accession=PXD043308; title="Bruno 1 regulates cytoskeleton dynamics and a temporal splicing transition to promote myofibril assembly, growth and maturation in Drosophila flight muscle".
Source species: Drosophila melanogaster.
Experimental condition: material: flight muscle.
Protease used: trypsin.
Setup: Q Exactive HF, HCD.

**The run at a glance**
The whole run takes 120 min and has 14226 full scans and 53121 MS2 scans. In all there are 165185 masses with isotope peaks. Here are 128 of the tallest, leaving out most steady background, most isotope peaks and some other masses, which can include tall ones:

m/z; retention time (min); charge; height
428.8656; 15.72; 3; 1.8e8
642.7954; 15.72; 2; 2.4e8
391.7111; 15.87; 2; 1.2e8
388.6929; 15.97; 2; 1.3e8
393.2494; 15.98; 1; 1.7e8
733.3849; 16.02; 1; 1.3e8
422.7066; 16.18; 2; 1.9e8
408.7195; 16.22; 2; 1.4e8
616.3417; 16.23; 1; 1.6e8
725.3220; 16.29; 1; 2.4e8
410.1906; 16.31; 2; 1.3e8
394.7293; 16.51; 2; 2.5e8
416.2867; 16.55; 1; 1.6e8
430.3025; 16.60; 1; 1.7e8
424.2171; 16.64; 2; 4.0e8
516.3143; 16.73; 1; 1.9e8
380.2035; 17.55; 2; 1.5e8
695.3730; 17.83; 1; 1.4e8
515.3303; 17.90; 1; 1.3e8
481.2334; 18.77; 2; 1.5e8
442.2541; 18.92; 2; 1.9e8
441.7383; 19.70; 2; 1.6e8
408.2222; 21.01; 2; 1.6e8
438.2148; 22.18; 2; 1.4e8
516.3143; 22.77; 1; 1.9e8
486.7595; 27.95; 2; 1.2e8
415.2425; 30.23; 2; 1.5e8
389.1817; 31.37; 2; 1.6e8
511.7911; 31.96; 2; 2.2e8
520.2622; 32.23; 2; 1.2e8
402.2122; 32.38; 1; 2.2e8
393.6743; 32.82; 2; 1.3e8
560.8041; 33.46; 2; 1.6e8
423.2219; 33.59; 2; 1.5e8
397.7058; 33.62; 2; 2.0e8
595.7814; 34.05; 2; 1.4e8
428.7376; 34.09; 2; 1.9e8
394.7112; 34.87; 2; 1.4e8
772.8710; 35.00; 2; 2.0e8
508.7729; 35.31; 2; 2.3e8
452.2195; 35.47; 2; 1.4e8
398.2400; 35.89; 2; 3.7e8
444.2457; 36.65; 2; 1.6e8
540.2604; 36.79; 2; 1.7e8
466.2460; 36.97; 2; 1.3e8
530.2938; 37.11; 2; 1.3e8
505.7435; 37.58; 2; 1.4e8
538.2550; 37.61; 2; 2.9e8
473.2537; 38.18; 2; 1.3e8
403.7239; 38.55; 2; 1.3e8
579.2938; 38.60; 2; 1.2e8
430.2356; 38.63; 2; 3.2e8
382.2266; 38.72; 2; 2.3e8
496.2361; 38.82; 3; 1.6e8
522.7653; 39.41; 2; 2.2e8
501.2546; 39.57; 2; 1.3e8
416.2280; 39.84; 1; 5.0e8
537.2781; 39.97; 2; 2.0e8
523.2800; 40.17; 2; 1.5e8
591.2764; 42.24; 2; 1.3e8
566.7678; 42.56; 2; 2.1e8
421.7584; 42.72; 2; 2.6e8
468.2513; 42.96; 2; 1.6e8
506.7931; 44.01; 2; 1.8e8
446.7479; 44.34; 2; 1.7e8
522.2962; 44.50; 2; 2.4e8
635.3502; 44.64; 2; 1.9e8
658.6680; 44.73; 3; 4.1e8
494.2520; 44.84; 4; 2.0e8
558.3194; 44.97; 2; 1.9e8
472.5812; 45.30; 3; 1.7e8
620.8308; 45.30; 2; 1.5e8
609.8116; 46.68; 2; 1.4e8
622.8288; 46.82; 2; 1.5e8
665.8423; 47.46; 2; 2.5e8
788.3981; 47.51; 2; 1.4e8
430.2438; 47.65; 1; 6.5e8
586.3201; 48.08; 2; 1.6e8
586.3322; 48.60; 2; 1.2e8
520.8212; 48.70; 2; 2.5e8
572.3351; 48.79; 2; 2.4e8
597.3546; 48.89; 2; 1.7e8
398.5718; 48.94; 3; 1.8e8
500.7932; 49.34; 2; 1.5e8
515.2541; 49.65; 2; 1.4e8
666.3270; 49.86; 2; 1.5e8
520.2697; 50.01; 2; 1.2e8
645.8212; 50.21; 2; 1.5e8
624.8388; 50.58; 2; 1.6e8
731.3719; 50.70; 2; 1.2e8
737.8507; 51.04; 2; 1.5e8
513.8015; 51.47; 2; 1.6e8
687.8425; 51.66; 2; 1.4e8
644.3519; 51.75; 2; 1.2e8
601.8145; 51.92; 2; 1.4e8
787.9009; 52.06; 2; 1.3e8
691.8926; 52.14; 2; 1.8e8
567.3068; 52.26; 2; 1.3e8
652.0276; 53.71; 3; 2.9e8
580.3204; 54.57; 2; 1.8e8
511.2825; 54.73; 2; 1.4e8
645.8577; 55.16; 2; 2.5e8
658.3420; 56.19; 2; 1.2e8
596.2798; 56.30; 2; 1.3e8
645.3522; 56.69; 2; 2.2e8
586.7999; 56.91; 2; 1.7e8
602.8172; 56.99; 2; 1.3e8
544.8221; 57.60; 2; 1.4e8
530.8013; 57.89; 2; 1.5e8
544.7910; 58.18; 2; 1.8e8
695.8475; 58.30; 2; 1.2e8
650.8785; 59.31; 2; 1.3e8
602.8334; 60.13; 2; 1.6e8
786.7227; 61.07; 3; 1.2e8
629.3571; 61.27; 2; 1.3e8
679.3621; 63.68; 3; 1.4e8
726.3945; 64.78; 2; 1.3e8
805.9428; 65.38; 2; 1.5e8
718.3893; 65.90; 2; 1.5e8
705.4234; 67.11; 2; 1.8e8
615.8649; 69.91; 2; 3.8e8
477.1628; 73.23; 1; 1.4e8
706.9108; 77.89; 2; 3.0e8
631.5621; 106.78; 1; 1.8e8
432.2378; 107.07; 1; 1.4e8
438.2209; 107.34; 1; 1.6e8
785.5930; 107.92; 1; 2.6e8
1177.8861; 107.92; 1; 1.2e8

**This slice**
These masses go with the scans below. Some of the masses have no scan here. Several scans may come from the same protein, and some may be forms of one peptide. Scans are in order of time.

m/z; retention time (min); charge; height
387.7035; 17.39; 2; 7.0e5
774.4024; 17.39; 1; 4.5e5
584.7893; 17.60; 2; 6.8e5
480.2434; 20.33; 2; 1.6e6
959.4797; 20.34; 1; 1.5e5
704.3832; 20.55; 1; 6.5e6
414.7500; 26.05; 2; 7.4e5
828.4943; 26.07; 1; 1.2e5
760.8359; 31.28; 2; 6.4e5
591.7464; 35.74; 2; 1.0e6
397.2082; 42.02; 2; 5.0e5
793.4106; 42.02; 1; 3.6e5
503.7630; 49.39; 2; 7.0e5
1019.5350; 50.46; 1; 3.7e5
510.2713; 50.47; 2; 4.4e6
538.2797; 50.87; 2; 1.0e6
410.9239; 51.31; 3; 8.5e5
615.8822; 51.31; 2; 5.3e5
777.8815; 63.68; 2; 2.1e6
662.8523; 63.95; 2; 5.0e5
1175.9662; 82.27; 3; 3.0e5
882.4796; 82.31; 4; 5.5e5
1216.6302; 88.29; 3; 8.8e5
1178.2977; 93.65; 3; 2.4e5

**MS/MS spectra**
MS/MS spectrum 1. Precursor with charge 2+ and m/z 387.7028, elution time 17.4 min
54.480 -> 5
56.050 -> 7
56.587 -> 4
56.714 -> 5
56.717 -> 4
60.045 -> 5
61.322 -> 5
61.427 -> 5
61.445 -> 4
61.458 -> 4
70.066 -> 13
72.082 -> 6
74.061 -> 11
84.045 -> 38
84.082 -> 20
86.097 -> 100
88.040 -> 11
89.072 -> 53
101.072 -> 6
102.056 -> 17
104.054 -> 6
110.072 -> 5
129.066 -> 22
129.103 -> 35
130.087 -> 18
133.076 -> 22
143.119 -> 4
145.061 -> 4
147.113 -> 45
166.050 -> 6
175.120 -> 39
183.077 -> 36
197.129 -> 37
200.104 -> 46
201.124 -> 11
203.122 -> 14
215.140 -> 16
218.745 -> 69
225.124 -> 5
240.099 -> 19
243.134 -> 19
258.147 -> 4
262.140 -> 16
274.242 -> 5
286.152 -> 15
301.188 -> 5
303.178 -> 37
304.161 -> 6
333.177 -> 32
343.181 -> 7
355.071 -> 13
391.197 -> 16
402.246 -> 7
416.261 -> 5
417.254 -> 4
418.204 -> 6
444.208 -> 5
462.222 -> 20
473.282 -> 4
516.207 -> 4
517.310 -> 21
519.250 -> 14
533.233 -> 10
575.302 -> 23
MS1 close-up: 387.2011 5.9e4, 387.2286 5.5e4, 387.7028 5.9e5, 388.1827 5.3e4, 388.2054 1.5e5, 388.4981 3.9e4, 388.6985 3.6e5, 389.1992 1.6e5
Assignments: 147.113 y1 +K, 262.140 y2 +D, 333.177 y3 +A, 462.222 y4 +E, 575.302 y5 +I, 200.104 b2 +AQ, 129.103 y1-H2O, 130.087 y1-NH3, 444.208 y4-H2O, 343.181 y6-H2O++, 183.077 b2-NH3, 84.045 E-H2O immonium, 84.082 K-NH3 immonium, 86.097 L/I immonium, 88.040 D immonium, 101.072 Q immonium, 102.056 E immonium
Match: AQIEADK
Confidence in the match: 98%
Runners-up: nothing close
Source protein: Trifunctional purine biosynthetic protein adenosine-3 (Gart, P00967)

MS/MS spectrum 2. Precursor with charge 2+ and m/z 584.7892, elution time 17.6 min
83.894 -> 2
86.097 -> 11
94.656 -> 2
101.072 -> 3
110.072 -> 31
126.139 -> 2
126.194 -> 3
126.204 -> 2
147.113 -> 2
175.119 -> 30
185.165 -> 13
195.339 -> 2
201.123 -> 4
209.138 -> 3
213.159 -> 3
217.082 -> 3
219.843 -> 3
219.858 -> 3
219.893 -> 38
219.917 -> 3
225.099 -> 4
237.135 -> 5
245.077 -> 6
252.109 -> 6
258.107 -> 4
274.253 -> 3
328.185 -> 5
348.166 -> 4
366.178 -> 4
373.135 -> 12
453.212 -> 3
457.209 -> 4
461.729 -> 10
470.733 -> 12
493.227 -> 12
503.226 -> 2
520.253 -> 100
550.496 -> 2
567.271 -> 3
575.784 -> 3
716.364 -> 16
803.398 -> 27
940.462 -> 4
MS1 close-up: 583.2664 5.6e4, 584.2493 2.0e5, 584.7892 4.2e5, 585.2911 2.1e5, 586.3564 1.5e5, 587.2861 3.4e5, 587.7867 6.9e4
Assignments: 175.119 y1 +R, 716.364 y7, 803.398 y8 +S, 940.462 y9 +H, 470.733 y9++, 366.178 b3 +EVH, 453.212 b4 +S, 461.729 y9-H2O++, 348.166 b3-H2O, 201.123 a2, 575.784 parent-H2O++, 258.107 internal EGA, 101.072 Q immonium, 110.072 H immonium
Match: EVHSGVQEGAR
Confidence in the match: 90%
Runners-up: nothing close
Source protein: a variant or close relative of Trifunctional purine biosynthetic protein adenosine-3 (Gart, P00967)

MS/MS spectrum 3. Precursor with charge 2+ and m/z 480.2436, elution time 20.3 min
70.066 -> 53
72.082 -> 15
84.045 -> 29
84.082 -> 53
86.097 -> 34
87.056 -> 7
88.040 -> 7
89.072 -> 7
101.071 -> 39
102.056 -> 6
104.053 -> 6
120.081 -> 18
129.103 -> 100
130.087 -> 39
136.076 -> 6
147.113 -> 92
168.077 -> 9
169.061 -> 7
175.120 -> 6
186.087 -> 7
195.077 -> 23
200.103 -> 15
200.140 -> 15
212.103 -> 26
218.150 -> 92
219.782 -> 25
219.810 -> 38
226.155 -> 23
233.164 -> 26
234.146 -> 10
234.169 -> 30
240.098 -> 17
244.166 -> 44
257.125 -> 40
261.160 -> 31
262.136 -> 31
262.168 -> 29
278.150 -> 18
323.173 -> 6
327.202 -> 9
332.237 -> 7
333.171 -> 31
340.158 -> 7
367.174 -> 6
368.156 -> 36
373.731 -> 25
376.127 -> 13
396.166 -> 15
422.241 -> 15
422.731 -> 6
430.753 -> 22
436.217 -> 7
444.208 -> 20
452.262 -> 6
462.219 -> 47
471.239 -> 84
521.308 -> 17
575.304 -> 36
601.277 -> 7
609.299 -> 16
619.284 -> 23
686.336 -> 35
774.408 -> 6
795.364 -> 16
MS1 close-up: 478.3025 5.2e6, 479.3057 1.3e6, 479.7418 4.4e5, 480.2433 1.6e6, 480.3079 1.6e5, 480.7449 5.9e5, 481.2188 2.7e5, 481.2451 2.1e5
Against scan 1, this peptide measures about 185.08 Da heavier. Shared peaks include that scan's y1, y2, y4 and y5.
Assignments: 147.113 y1 +K, 262.136 y2 +D, 462.219 y4 +EA, 575.304 y5 +I, 186.087 b2 +QG, 257.125 b3 +A, 129.103 y1-H2O, 130.087 y1-NH3, 444.208 y4-H2O, 686.336 y6-NH3, 168.077 b2-H2O, 169.061 b2-NH3, 240.098 b3-NH3, 367.174 b4-H2O, 368.156 b4-NH3, 609.299 b6-H2O, 795.364 b8-H2O, 101.071 a1, 471.239 parent-H2O++, 200.103 internal AQ, 84.045 E-H2O immonium, 84.082 K-NH3 immonium, 86.097 L/I immonium, 88.040 D immonium, 102.056 E immonium
Match: QGAQIEADK
Confidence in the match: 99%
Runners-up: nothing close
Source protein: Trifunctional purine biosynthetic protein adenosine-3 (Gart, P00967)

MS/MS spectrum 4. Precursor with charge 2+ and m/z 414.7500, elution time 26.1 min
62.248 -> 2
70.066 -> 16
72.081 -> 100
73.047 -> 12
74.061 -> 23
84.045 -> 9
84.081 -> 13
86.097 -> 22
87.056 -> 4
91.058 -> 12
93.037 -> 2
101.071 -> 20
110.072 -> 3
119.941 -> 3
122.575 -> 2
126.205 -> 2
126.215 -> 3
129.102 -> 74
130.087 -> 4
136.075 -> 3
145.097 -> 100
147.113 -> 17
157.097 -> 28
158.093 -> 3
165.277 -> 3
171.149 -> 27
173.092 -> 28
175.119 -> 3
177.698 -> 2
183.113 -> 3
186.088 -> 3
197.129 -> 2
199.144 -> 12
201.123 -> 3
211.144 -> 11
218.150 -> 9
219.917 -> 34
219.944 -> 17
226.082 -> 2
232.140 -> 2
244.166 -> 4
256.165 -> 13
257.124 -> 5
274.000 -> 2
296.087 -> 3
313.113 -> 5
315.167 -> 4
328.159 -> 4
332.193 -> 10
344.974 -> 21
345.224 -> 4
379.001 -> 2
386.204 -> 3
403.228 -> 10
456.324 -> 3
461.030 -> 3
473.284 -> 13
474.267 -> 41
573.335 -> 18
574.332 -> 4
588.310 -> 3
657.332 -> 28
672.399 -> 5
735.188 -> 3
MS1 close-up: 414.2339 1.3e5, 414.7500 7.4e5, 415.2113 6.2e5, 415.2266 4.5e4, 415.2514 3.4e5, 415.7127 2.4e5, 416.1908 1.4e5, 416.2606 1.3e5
Assignments: 147.113 y1 +K, 218.150 y2 +A, 332.193 y3 +N, 403.228 y4 +A, 474.267 y5 +A, 573.335 y6 +V, 672.399 y7 +V, 157.097 b2 +GV, 256.165 b3 +V, 130.087 y1-NH3, 201.123 y2-NH3, 315.167 y3-NH3, 386.204 y4-NH3, 129.102 a2, 257.124 internal AAN, 328.159 internal AANA, 72.081 V immonium, 84.081 K-NH3 immonium, 87.056 N immonium
Match: GVVVAANAK
Confidence in the match: 99%
Runners-up: nothing close
Source protein: Trifunctional purine biosynthetic protein adenosine-3 (Gart, P00967)

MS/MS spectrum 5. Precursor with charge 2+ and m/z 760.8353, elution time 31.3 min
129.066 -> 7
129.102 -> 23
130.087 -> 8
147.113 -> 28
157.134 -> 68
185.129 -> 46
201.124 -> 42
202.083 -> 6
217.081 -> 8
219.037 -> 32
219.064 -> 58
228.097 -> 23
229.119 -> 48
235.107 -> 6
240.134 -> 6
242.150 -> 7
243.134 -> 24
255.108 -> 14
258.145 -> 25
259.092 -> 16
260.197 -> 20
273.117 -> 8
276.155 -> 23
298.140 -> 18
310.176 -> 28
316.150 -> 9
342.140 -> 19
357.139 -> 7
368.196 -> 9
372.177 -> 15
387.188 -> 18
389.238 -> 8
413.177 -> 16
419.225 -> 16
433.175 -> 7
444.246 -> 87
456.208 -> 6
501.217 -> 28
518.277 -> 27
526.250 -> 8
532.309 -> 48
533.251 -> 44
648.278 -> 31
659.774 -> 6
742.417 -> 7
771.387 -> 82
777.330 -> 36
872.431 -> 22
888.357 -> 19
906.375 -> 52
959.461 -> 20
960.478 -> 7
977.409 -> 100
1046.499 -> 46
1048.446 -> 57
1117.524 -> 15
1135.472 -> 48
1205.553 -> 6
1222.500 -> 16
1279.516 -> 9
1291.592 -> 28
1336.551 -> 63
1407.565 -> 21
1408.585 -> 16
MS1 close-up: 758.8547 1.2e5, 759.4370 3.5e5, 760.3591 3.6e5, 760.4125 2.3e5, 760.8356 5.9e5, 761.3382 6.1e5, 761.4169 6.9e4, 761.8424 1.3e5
Assignments: 147.113 y1 +K, 276.155 y2 +E, 533.251 y5 +GAE, 648.278 y6 +D, 777.330 y7 +E, 906.375 y8 +E, 977.409 y9 +A, 1048.446 y10 +A, 1135.472 y11 +S, 1222.500 y12 +S, 1279.516 y13 +G, 1336.551 y14 +G, 1407.565 y15 +A, 185.129 b2 +IA, 242.150 b3 +G, 129.102 y1-H2O, 130.087 y1-NH3, 258.145 y2-H2O, 387.188 y3-H2O, 888.357 y8-H2O, 659.774 y14-H2O++, 368.196 b5-H2O, 157.134 a2, 129.066 internal AG, 202.083 internal GGS, 259.092 internal EE, 273.117 internal AGGS
Match: IAGGSSAAEEDGAEEK
Confidence in the match: 90%
Runners-up: nothing close
Source protein: Nuclear pore complex protein Nup50 (Nup50, Q7K0D8)
Further peaks fit a co-eluting peptide: VESSASSTPTEPAEK (2+, m/z 760.36): 229.119 b2, 316.150 b3, 444.246 y4, 771.387 y7, 872.431 y8, 959.461 y9, 1046.499 y10, 1291.592 y13

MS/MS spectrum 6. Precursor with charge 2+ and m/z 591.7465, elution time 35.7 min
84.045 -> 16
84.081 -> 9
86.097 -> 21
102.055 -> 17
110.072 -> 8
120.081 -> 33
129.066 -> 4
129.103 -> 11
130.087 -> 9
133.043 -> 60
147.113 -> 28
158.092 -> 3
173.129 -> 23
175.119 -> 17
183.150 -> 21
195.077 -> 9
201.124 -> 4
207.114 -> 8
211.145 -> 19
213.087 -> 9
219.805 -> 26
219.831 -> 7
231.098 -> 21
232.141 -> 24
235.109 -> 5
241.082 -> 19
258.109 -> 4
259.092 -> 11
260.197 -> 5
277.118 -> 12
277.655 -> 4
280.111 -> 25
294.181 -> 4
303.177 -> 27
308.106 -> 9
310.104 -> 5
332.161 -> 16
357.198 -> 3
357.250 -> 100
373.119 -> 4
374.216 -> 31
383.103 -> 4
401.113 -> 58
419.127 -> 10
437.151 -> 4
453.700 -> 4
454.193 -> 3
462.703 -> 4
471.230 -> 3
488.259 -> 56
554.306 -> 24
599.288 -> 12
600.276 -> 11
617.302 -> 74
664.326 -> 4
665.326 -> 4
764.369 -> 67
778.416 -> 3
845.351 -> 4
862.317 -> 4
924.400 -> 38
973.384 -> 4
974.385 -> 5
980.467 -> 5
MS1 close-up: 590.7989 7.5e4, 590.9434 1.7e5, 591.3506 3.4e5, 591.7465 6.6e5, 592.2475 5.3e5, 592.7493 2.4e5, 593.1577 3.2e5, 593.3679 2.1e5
Assignments: 175.119 y1 +R, 232.141 y2 +G, 303.177 y3 +A, 374.216 y4 +A, 488.259 y5 +N, 617.302 y6 +E, 764.369 y7 +F, 924.400 y8 +C[Carbamidomethyl], 462.703 y8++, 259.092 b2 +EE, 419.127 b3 +C[Carbamidomethyl], 158.092 y1-NH3, 471.230 y5-NH3, 599.288 y6-H2O, 600.276 y6-NH3, 453.700 y8-H2O++, 454.193 y8-NH3++, 241.082 b2-H2O, 401.113 b3-H2O, 102.055 a1, 231.098 a2, 129.066 internal AG, 277.118 internal FE, 280.111 internal C[Carbamidomethyl]F-CO, 308.106 internal C[Carbamidomethyl]F, 437.151 internal EC[Carbamidomethyl]F, 84.045 E-H2O immonium, 120.081 F immonium, 133.043 C(cam) immonium
Match: EEC[Carbamidomethyl]FENAAGR
Confidence in the match: 99%
Runners-up: nothing close
Source protein: Trifunctional purine biosynthetic protein adenosine-3 (Gart, P00967)

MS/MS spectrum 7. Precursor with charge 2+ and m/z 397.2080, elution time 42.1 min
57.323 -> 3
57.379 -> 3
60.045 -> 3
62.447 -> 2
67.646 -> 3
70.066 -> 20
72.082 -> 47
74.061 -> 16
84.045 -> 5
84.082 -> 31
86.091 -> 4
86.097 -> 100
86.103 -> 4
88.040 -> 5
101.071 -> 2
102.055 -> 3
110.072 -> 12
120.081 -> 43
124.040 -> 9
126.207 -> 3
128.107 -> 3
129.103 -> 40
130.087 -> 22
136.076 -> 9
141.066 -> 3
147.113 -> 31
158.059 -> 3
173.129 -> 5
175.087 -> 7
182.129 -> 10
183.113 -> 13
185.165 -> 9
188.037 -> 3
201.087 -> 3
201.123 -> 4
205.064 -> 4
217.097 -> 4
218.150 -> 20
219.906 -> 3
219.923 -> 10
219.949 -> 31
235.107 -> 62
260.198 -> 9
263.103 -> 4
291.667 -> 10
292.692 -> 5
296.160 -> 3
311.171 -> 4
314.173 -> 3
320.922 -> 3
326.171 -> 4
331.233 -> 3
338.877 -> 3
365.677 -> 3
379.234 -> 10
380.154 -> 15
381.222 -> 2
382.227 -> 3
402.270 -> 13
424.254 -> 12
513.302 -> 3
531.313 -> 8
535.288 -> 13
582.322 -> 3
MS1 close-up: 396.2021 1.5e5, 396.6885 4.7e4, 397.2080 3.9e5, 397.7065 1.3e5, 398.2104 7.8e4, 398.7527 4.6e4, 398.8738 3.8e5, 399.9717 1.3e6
Assignments: 147.113 y1 +K, 218.150 y2 +A, 331.233 y3 +I, 402.270 y4 +A, 531.313 y5 +E, 263.103 b2 +DF, 129.103 y1-H2O, 130.087 y1-NH3, 201.123 y2-NH3, 513.302 y5-H2O, 88.040 a1, 235.107 a2, 201.087 internal EA, 296.160 internal EAI-H2O, 314.173 internal EAI, 84.045 E-H2O immonium, 84.082 K-NH3 immonium, 86.097 L/I immonium, 102.055 E immonium, 120.081 F immonium
Match: DFEAIAK
Confidence in the match: 99%
Runners-up: nothing close
Source protein: Trifunctional purine biosynthetic protein adenosine-3 (Gart, P00967)

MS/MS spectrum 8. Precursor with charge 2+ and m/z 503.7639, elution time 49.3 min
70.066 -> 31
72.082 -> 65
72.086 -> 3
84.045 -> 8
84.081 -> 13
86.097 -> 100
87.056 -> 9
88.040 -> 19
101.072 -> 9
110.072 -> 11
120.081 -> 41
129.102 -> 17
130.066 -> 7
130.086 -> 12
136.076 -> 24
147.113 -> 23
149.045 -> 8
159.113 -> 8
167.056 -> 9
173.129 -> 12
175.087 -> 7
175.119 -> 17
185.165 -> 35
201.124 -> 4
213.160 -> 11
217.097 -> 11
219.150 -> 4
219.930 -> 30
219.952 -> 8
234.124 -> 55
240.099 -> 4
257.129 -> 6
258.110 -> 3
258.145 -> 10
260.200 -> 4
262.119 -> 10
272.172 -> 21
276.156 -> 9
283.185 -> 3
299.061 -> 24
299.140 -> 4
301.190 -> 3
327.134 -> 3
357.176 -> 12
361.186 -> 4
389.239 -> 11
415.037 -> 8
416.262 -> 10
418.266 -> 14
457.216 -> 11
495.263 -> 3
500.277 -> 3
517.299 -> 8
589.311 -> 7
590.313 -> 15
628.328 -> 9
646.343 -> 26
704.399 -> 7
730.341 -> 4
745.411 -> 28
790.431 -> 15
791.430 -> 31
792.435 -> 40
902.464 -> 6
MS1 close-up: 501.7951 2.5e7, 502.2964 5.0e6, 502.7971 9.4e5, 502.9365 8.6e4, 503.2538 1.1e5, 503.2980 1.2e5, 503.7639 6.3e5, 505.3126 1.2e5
Assignments: 147.113 y1 +K, 276.156 y2 +E, 389.239 y3 +L, 517.299 y4 +Q, 646.343 y5 +E, 745.411 y6 +V, 262.119 b2 +NF, 361.186 b3 +V, 129.102 y1-H2O, 130.086 y1-NH3, 258.145 y2-H2O, 500.277 y4-NH3, 628.328 y5-H2O, 87.056 a1, 234.124 a2, 240.099 internal EQ-H2O, 258.110 internal EQ, 357.176 internal VEQ, 72.082 V immonium, 84.045 E-H2O immonium, 84.081 K-NH3 immonium, 86.097 L/I immonium, 101.072 Q immonium, 120.081 F immonium
Match: NFVEQLEK
Confidence in the match: 99%
Runners-up: nothing close
Source protein: Trifunctional purine biosynthetic protein adenosine-3 (Gart, P00967)

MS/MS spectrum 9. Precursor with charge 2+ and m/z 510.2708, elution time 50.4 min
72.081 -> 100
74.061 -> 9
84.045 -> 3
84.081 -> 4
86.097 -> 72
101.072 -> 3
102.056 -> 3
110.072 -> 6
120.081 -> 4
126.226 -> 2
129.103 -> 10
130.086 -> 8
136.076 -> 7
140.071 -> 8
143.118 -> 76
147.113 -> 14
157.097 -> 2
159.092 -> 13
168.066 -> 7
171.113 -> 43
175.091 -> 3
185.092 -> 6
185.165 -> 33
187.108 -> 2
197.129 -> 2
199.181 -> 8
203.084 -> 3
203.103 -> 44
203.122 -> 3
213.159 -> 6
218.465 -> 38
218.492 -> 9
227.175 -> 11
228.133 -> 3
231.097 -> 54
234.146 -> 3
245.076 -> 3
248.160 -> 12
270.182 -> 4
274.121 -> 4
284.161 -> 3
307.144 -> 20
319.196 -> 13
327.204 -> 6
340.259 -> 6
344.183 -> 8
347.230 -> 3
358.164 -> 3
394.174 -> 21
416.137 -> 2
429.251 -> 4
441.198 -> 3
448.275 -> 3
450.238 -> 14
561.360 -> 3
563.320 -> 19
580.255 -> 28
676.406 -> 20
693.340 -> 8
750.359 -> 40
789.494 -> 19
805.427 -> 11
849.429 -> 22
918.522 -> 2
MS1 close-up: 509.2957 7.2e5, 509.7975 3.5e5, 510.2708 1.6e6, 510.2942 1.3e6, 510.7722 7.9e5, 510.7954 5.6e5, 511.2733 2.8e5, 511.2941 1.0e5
Assignments: 147.113 y1 +K, 307.144 y2 +C[Carbamidomethyl], 394.174 y3 +S, 580.255 y4 +W, 693.340 y5 +I, 750.359 y6 +G, 849.429 y7 +V, 171.113 b2 +AV, 270.182 b3 +V, 327.204 b4 +G, 129.103 y1-H2O, 130.086 y1-NH3, 143.118 a2, 157.097 internal VG, 274.121 internal WS, 72.081 V immonium, 84.081 K-NH3 immonium, 86.097 L/I immonium, 159.092 W immonium
Match: AVVGIWSC[Carbamidomethyl]K
Confidence in the match: 99%
Runners-up: nothing close
Source protein: Large ribosomal subunit protein eL43 (RpL37A, Q9VMU4)
Further peaks fit a co-eluting peptide: TEIIIMATK (2+, m/z 510.29): 231.097 b2, 248.160 y2, 319.196 y3, 344.183 b3, 450.238 y4, 563.320 y5, 676.406 y6, 789.494 y7

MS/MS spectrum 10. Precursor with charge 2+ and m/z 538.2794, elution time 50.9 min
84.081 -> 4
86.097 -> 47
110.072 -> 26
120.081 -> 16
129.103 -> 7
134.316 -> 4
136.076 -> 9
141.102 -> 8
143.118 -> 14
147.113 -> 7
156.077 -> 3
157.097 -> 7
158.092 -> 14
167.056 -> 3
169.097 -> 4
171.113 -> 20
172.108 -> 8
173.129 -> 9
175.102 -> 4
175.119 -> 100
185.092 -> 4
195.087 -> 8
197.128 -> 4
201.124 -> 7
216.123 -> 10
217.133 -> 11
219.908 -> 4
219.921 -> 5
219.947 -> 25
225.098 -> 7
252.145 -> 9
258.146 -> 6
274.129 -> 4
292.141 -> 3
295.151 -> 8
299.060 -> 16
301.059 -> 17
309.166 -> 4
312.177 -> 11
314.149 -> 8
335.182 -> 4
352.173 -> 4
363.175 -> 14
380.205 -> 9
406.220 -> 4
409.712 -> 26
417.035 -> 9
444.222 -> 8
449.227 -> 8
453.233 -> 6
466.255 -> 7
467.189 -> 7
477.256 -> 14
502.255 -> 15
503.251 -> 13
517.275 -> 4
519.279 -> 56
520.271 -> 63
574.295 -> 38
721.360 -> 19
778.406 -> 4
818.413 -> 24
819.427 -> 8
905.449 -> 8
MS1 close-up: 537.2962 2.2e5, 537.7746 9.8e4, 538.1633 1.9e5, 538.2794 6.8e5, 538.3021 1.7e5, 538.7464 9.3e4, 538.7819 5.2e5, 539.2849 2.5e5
Assignments: 175.119 y1 +R, 517.275 y5, 574.295 y6 +G, 721.360 y7 +F, 818.413 y8 +P, 409.712 y8++, 905.449 y9 +S, 453.233 y9++, 171.113 b2 +VA, 258.146 b3 +S, 158.092 y1-NH3, 444.222 y9-H2O++, 143.118 a2, 157.097 internal SP-CO, 185.092 internal SP, 86.097 L/I immonium, 120.081 F immonium
Match: VASPFGGLGDR
Confidence in the match: 99%
Runners-up: nothing close
Source protein: Trifunctional purine biosynthetic protein adenosine-3 (Gart, P00967)

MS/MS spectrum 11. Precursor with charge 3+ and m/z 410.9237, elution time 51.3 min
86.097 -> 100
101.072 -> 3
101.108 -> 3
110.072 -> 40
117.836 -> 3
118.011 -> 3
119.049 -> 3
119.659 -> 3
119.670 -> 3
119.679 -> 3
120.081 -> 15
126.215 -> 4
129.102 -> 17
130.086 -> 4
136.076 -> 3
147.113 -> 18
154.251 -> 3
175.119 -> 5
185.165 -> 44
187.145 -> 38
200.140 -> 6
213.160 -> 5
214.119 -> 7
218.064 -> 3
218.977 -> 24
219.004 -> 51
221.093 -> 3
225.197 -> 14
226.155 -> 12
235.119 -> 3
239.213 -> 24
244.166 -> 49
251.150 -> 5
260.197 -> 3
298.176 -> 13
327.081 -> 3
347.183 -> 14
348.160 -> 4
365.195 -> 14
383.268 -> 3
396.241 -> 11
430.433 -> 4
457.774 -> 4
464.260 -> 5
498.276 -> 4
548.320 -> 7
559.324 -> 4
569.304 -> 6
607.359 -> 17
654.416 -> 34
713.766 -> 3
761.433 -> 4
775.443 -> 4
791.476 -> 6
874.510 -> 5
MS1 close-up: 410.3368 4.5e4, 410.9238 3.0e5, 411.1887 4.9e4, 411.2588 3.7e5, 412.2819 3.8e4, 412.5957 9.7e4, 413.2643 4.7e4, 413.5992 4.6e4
Assignments: 147.113 y1 +K, 244.166 y2 +P, 654.416 y6, 791.476 y7 +H, 396.241 y7++, 213.160 b2 +LV, 761.433 b7, 874.510 b8 +L, 129.102 y1-H2O, 130.086 y1-NH3, 226.155 y2-H2O, 185.165 a2, 214.119 internal VN, 235.119 internal HP, 251.150 internal IH, 298.176 internal PSL, 365.195 internal NIH, 464.260 internal VNIH, 86.097 L/I immonium, 101.108 K immonium, 110.072 H immonium
Match: LVNIHPSLLPK
Confidence in the match: 99%
Runners-up: nothing close
Source protein: Trifunctional purine biosynthetic protein adenosine-3 (Gart, P00967)

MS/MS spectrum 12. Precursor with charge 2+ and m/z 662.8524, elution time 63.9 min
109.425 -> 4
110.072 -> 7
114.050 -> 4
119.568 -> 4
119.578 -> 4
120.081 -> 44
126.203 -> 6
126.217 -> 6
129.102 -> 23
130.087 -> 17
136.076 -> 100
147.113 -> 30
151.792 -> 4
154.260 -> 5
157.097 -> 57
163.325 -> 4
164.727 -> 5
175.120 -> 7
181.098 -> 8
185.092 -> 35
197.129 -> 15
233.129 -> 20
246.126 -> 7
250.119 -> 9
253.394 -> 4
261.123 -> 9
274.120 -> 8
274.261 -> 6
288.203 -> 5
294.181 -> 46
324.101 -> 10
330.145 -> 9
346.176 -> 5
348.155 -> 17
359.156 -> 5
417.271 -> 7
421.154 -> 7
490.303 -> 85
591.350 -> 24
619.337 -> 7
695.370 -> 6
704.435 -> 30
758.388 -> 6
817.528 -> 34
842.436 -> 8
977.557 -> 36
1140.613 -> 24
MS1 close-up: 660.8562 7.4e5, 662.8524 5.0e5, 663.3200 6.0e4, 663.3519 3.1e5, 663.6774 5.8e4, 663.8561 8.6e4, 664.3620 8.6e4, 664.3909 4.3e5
Assignments: 147.113 y1 +K, 294.181 y2 +F, 490.303 y4 +PV, 591.350 y5 +T, 704.435 y6 +L, 977.557 y8 +C[Carbamidomethyl]I, 1140.613 y9 +Y, 619.337 y10++ +P, 185.092 b2 +SP, 348.155 b3 +Y, 129.102 y1-H2O, 130.087 y1-NH3, 330.145 b3-H2O, 157.097 a2, 197.129 internal PV, 233.129 internal PY-CO, 246.126 internal C[Carbamidomethyl]I-CO, 261.123 internal PY, 274.120 internal C[Carbamidomethyl]I, 324.101 internal YC[Carbamidomethyl], 421.154 internal PYC[Carbamidomethyl], 120.081 F immonium, 136.076 Y immonium
Match: SPYC[Carbamidomethyl]ILTPVFK
Confidence in the match: 99%
Runners-up: nothing close
Source protein: Nuclear pore complex protein Nup50 (Nup50, Q7K0D8)

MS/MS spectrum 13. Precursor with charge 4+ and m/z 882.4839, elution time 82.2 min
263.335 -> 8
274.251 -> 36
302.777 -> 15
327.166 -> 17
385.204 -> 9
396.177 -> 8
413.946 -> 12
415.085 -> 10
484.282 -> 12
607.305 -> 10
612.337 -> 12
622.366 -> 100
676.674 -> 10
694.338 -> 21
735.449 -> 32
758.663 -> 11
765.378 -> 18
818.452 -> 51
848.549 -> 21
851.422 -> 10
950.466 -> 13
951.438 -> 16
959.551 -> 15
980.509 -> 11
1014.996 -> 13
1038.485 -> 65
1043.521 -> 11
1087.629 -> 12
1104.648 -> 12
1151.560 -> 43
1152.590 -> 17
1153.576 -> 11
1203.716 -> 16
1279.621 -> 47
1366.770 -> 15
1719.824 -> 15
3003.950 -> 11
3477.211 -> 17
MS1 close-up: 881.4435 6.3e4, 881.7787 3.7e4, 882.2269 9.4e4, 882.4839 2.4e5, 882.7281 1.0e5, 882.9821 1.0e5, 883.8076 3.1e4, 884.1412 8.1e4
Assignments: 622.366 y5, 735.449 y6 +L, 1104.648 y9 +QQL, 1203.716 y10 +V, 1366.770 y11 +Y, 1087.629 y9-NH3, 765.378 b16-H2O++, 851.422 b18-H2O++, 950.466 b20-H2O++, 1014.996 b21-NH3++, 327.166 internal PTQ
Match: SPVDGGDDGLTLAHVLATPTQLYVQQLLPHLQK via the M+2 peak
Confidence in the match: 60%
Runners-up: nothing close
Source protein: Trifunctional purine biosynthetic protein adenosine-3 (Gart, P00967), if the peptide is right

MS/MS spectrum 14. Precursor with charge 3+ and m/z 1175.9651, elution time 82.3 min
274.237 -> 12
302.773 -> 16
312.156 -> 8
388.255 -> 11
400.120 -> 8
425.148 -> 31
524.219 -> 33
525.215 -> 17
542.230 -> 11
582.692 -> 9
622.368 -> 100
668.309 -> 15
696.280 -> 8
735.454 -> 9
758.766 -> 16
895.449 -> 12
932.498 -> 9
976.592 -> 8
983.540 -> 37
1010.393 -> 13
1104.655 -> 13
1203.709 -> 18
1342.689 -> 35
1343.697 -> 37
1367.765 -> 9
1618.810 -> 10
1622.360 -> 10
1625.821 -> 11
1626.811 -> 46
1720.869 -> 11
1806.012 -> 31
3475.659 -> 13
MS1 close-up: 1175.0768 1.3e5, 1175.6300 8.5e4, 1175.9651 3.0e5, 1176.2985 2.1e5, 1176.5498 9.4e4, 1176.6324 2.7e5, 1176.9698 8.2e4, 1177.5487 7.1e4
Assignments: 388.255 y3 +LQK, 622.368 y5 +PH, 735.454 y6 +L, 976.592 y8 +QL, 1104.655 y9 +Q, 1203.709 y10 +V, 1806.012 y15, 668.309 b14++, 1618.810 b17 +VLA, 312.156 internal PVD
Match: SPVDGGDDGLTLAHVLATPTQLYVQQLLPHLQK via the M+1 peak
Confidence in the match: 90%
Runners-up: nothing close
Source protein: Trifunctional purine biosynthetic protein adenosine-3 (Gart, P00967)

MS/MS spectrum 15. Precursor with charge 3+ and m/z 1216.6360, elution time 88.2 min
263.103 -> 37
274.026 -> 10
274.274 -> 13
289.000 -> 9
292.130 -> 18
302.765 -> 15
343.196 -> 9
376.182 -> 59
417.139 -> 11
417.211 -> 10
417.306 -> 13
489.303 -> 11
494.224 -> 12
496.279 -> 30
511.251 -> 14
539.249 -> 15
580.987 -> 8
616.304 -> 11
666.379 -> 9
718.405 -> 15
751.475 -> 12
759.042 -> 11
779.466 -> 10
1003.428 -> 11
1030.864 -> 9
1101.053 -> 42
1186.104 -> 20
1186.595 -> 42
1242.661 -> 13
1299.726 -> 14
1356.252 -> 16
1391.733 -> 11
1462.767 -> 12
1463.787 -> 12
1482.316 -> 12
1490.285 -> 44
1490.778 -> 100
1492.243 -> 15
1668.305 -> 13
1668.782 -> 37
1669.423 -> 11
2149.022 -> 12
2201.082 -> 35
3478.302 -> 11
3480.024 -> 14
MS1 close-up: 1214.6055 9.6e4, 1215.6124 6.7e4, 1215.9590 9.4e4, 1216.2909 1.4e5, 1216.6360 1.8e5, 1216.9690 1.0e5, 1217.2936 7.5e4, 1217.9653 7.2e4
Assignments: 489.303 y5, 718.405 y7 +TQ, 1391.733 y13, 1462.767 y14 +A, 2201.082 y21, 1101.053 y21++, 1186.104 y23++ +GL, 1242.661 y24++ +I, 1490.285 y29++, 263.103 b2 +FD, 376.182 b3 +L, 539.249 b4 +Y, 511.251 a4, 343.196 internal LTQ, 496.279 internal PGDLL, 1490.778 y29++ isotope
Match: FDLYQPGDLLIGLPSSGLHC[Carbamidomethyl]AGFNEILTQLAASK via the M+2 peak
Confidence in the match: 90%
Runners-up: nothing close
Source protein: Trifunctional purine biosynthetic protein adenosine-3 (Gart, P00967)

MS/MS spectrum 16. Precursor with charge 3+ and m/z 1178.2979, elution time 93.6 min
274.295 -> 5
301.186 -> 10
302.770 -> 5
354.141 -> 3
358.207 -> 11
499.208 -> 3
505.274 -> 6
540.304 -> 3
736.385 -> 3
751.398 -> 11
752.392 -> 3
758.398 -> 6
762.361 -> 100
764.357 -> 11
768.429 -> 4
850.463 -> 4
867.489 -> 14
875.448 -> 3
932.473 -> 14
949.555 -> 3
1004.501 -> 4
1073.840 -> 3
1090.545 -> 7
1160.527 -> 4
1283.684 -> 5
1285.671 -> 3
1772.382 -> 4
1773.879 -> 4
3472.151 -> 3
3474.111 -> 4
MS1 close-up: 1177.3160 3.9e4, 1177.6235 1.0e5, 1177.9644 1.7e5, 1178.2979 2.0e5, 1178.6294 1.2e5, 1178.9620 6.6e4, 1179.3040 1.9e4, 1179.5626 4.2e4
Assignments: 301.186 y3 +PGK, 358.207 y4 +G, 505.274 y5 +F, 762.361 y7 +PC[Carbamidomethyl], 875.448 y8 +I, 932.473 y9 +G, 1090.545 y11 +SA, 768.429 b7, 867.489 b8 +V, 354.141 b3-H2O, 751.398 b7-NH3, 850.463 b8-NH3
Match: ENQIALVVVGPEDPLALGLGDVLQSAGIPC[Carbamidomethyl]FGPGK via the M+2 peak
Confidence in the match: 85%
Runners-up: ENQIALVVVGPEDPLALGLGDVLQ[Deamidated]SAGIPC[Carbamidomethyl]FGPGK via the M+1 peak (5%)
Source protein: Trifunctional purine biosynthetic protein adenosine-3 (Gart, P00967)

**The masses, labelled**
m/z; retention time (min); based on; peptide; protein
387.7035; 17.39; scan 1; AQIEADK; Gart
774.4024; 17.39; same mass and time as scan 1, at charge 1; AQIEADK; Gart
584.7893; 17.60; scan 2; EVHSGVQEGAR; a variant or close relative of Gart
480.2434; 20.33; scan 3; QGAQIEADK; Gart
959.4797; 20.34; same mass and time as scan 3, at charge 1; QGAQIEADK; Gart
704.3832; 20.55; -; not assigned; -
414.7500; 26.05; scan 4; GVVVAANAK; Gart
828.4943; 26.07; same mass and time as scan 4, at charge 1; GVVVAANAK; Gart
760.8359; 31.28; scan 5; IAGGSSAAEEDGAEEK; Nup50
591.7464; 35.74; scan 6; EEC[Carbamidomethyl]FENAAGR; Gart
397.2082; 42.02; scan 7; DFEAIAK; Gart
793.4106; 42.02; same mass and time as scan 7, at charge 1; DFEAIAK; Gart
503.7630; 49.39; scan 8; NFVEQLEK; Gart
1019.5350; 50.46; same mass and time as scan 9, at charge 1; AVVGIWSC[Carbamidomethyl]K; RpL37A
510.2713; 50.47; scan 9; AVVGIWSC[Carbamidomethyl]K; RpL37A
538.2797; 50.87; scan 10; VASPFGGLGDR; Gart
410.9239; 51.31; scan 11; LVNIHPSLLPK; Gart
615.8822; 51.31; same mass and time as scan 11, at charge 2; LVNIHPSLLPK; Gart
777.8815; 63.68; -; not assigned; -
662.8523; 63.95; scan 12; SPYC[Carbamidomethyl]ILTPVFK; Nup50
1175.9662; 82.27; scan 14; SPVDGGDDGLTLAHVLATPTQLYVQQLLPHLQK via the M+1 peak; Gart
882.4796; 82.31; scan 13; SPVDGGDDGLTLAHVLATPTQLYVQQLLPHLQK via the M+2 peak (uncertain); Gart, if the peptide is right
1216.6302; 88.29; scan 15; FDLYQPGDLLIGLPSSGLHC[Carbamidomethyl]AGFNEILTQLAASK via the M+2 peak; Gart
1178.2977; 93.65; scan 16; ENQIALVVVGPEDPLALGLGDVLQSAGIPC[Carbamidomethyl]FGPGK via the M+2 peak; Gart

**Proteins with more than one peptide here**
- Scans 1, 2, 3, 4, 6, 7, 8, 10, 11, 14, 15 and 16: 12 peptides of Trifunctional purine biosynthetic protein adenosine-3 (Gart, P00967) or of its close relatives. Scan 13 may belong here too.
- Scans 5 and 12: 2 peptides of Nuclear pore complex protein Nup50 (Nup50, Q7K0D8). These scans cover residues 48-63 and 217-227 of its 564 residues.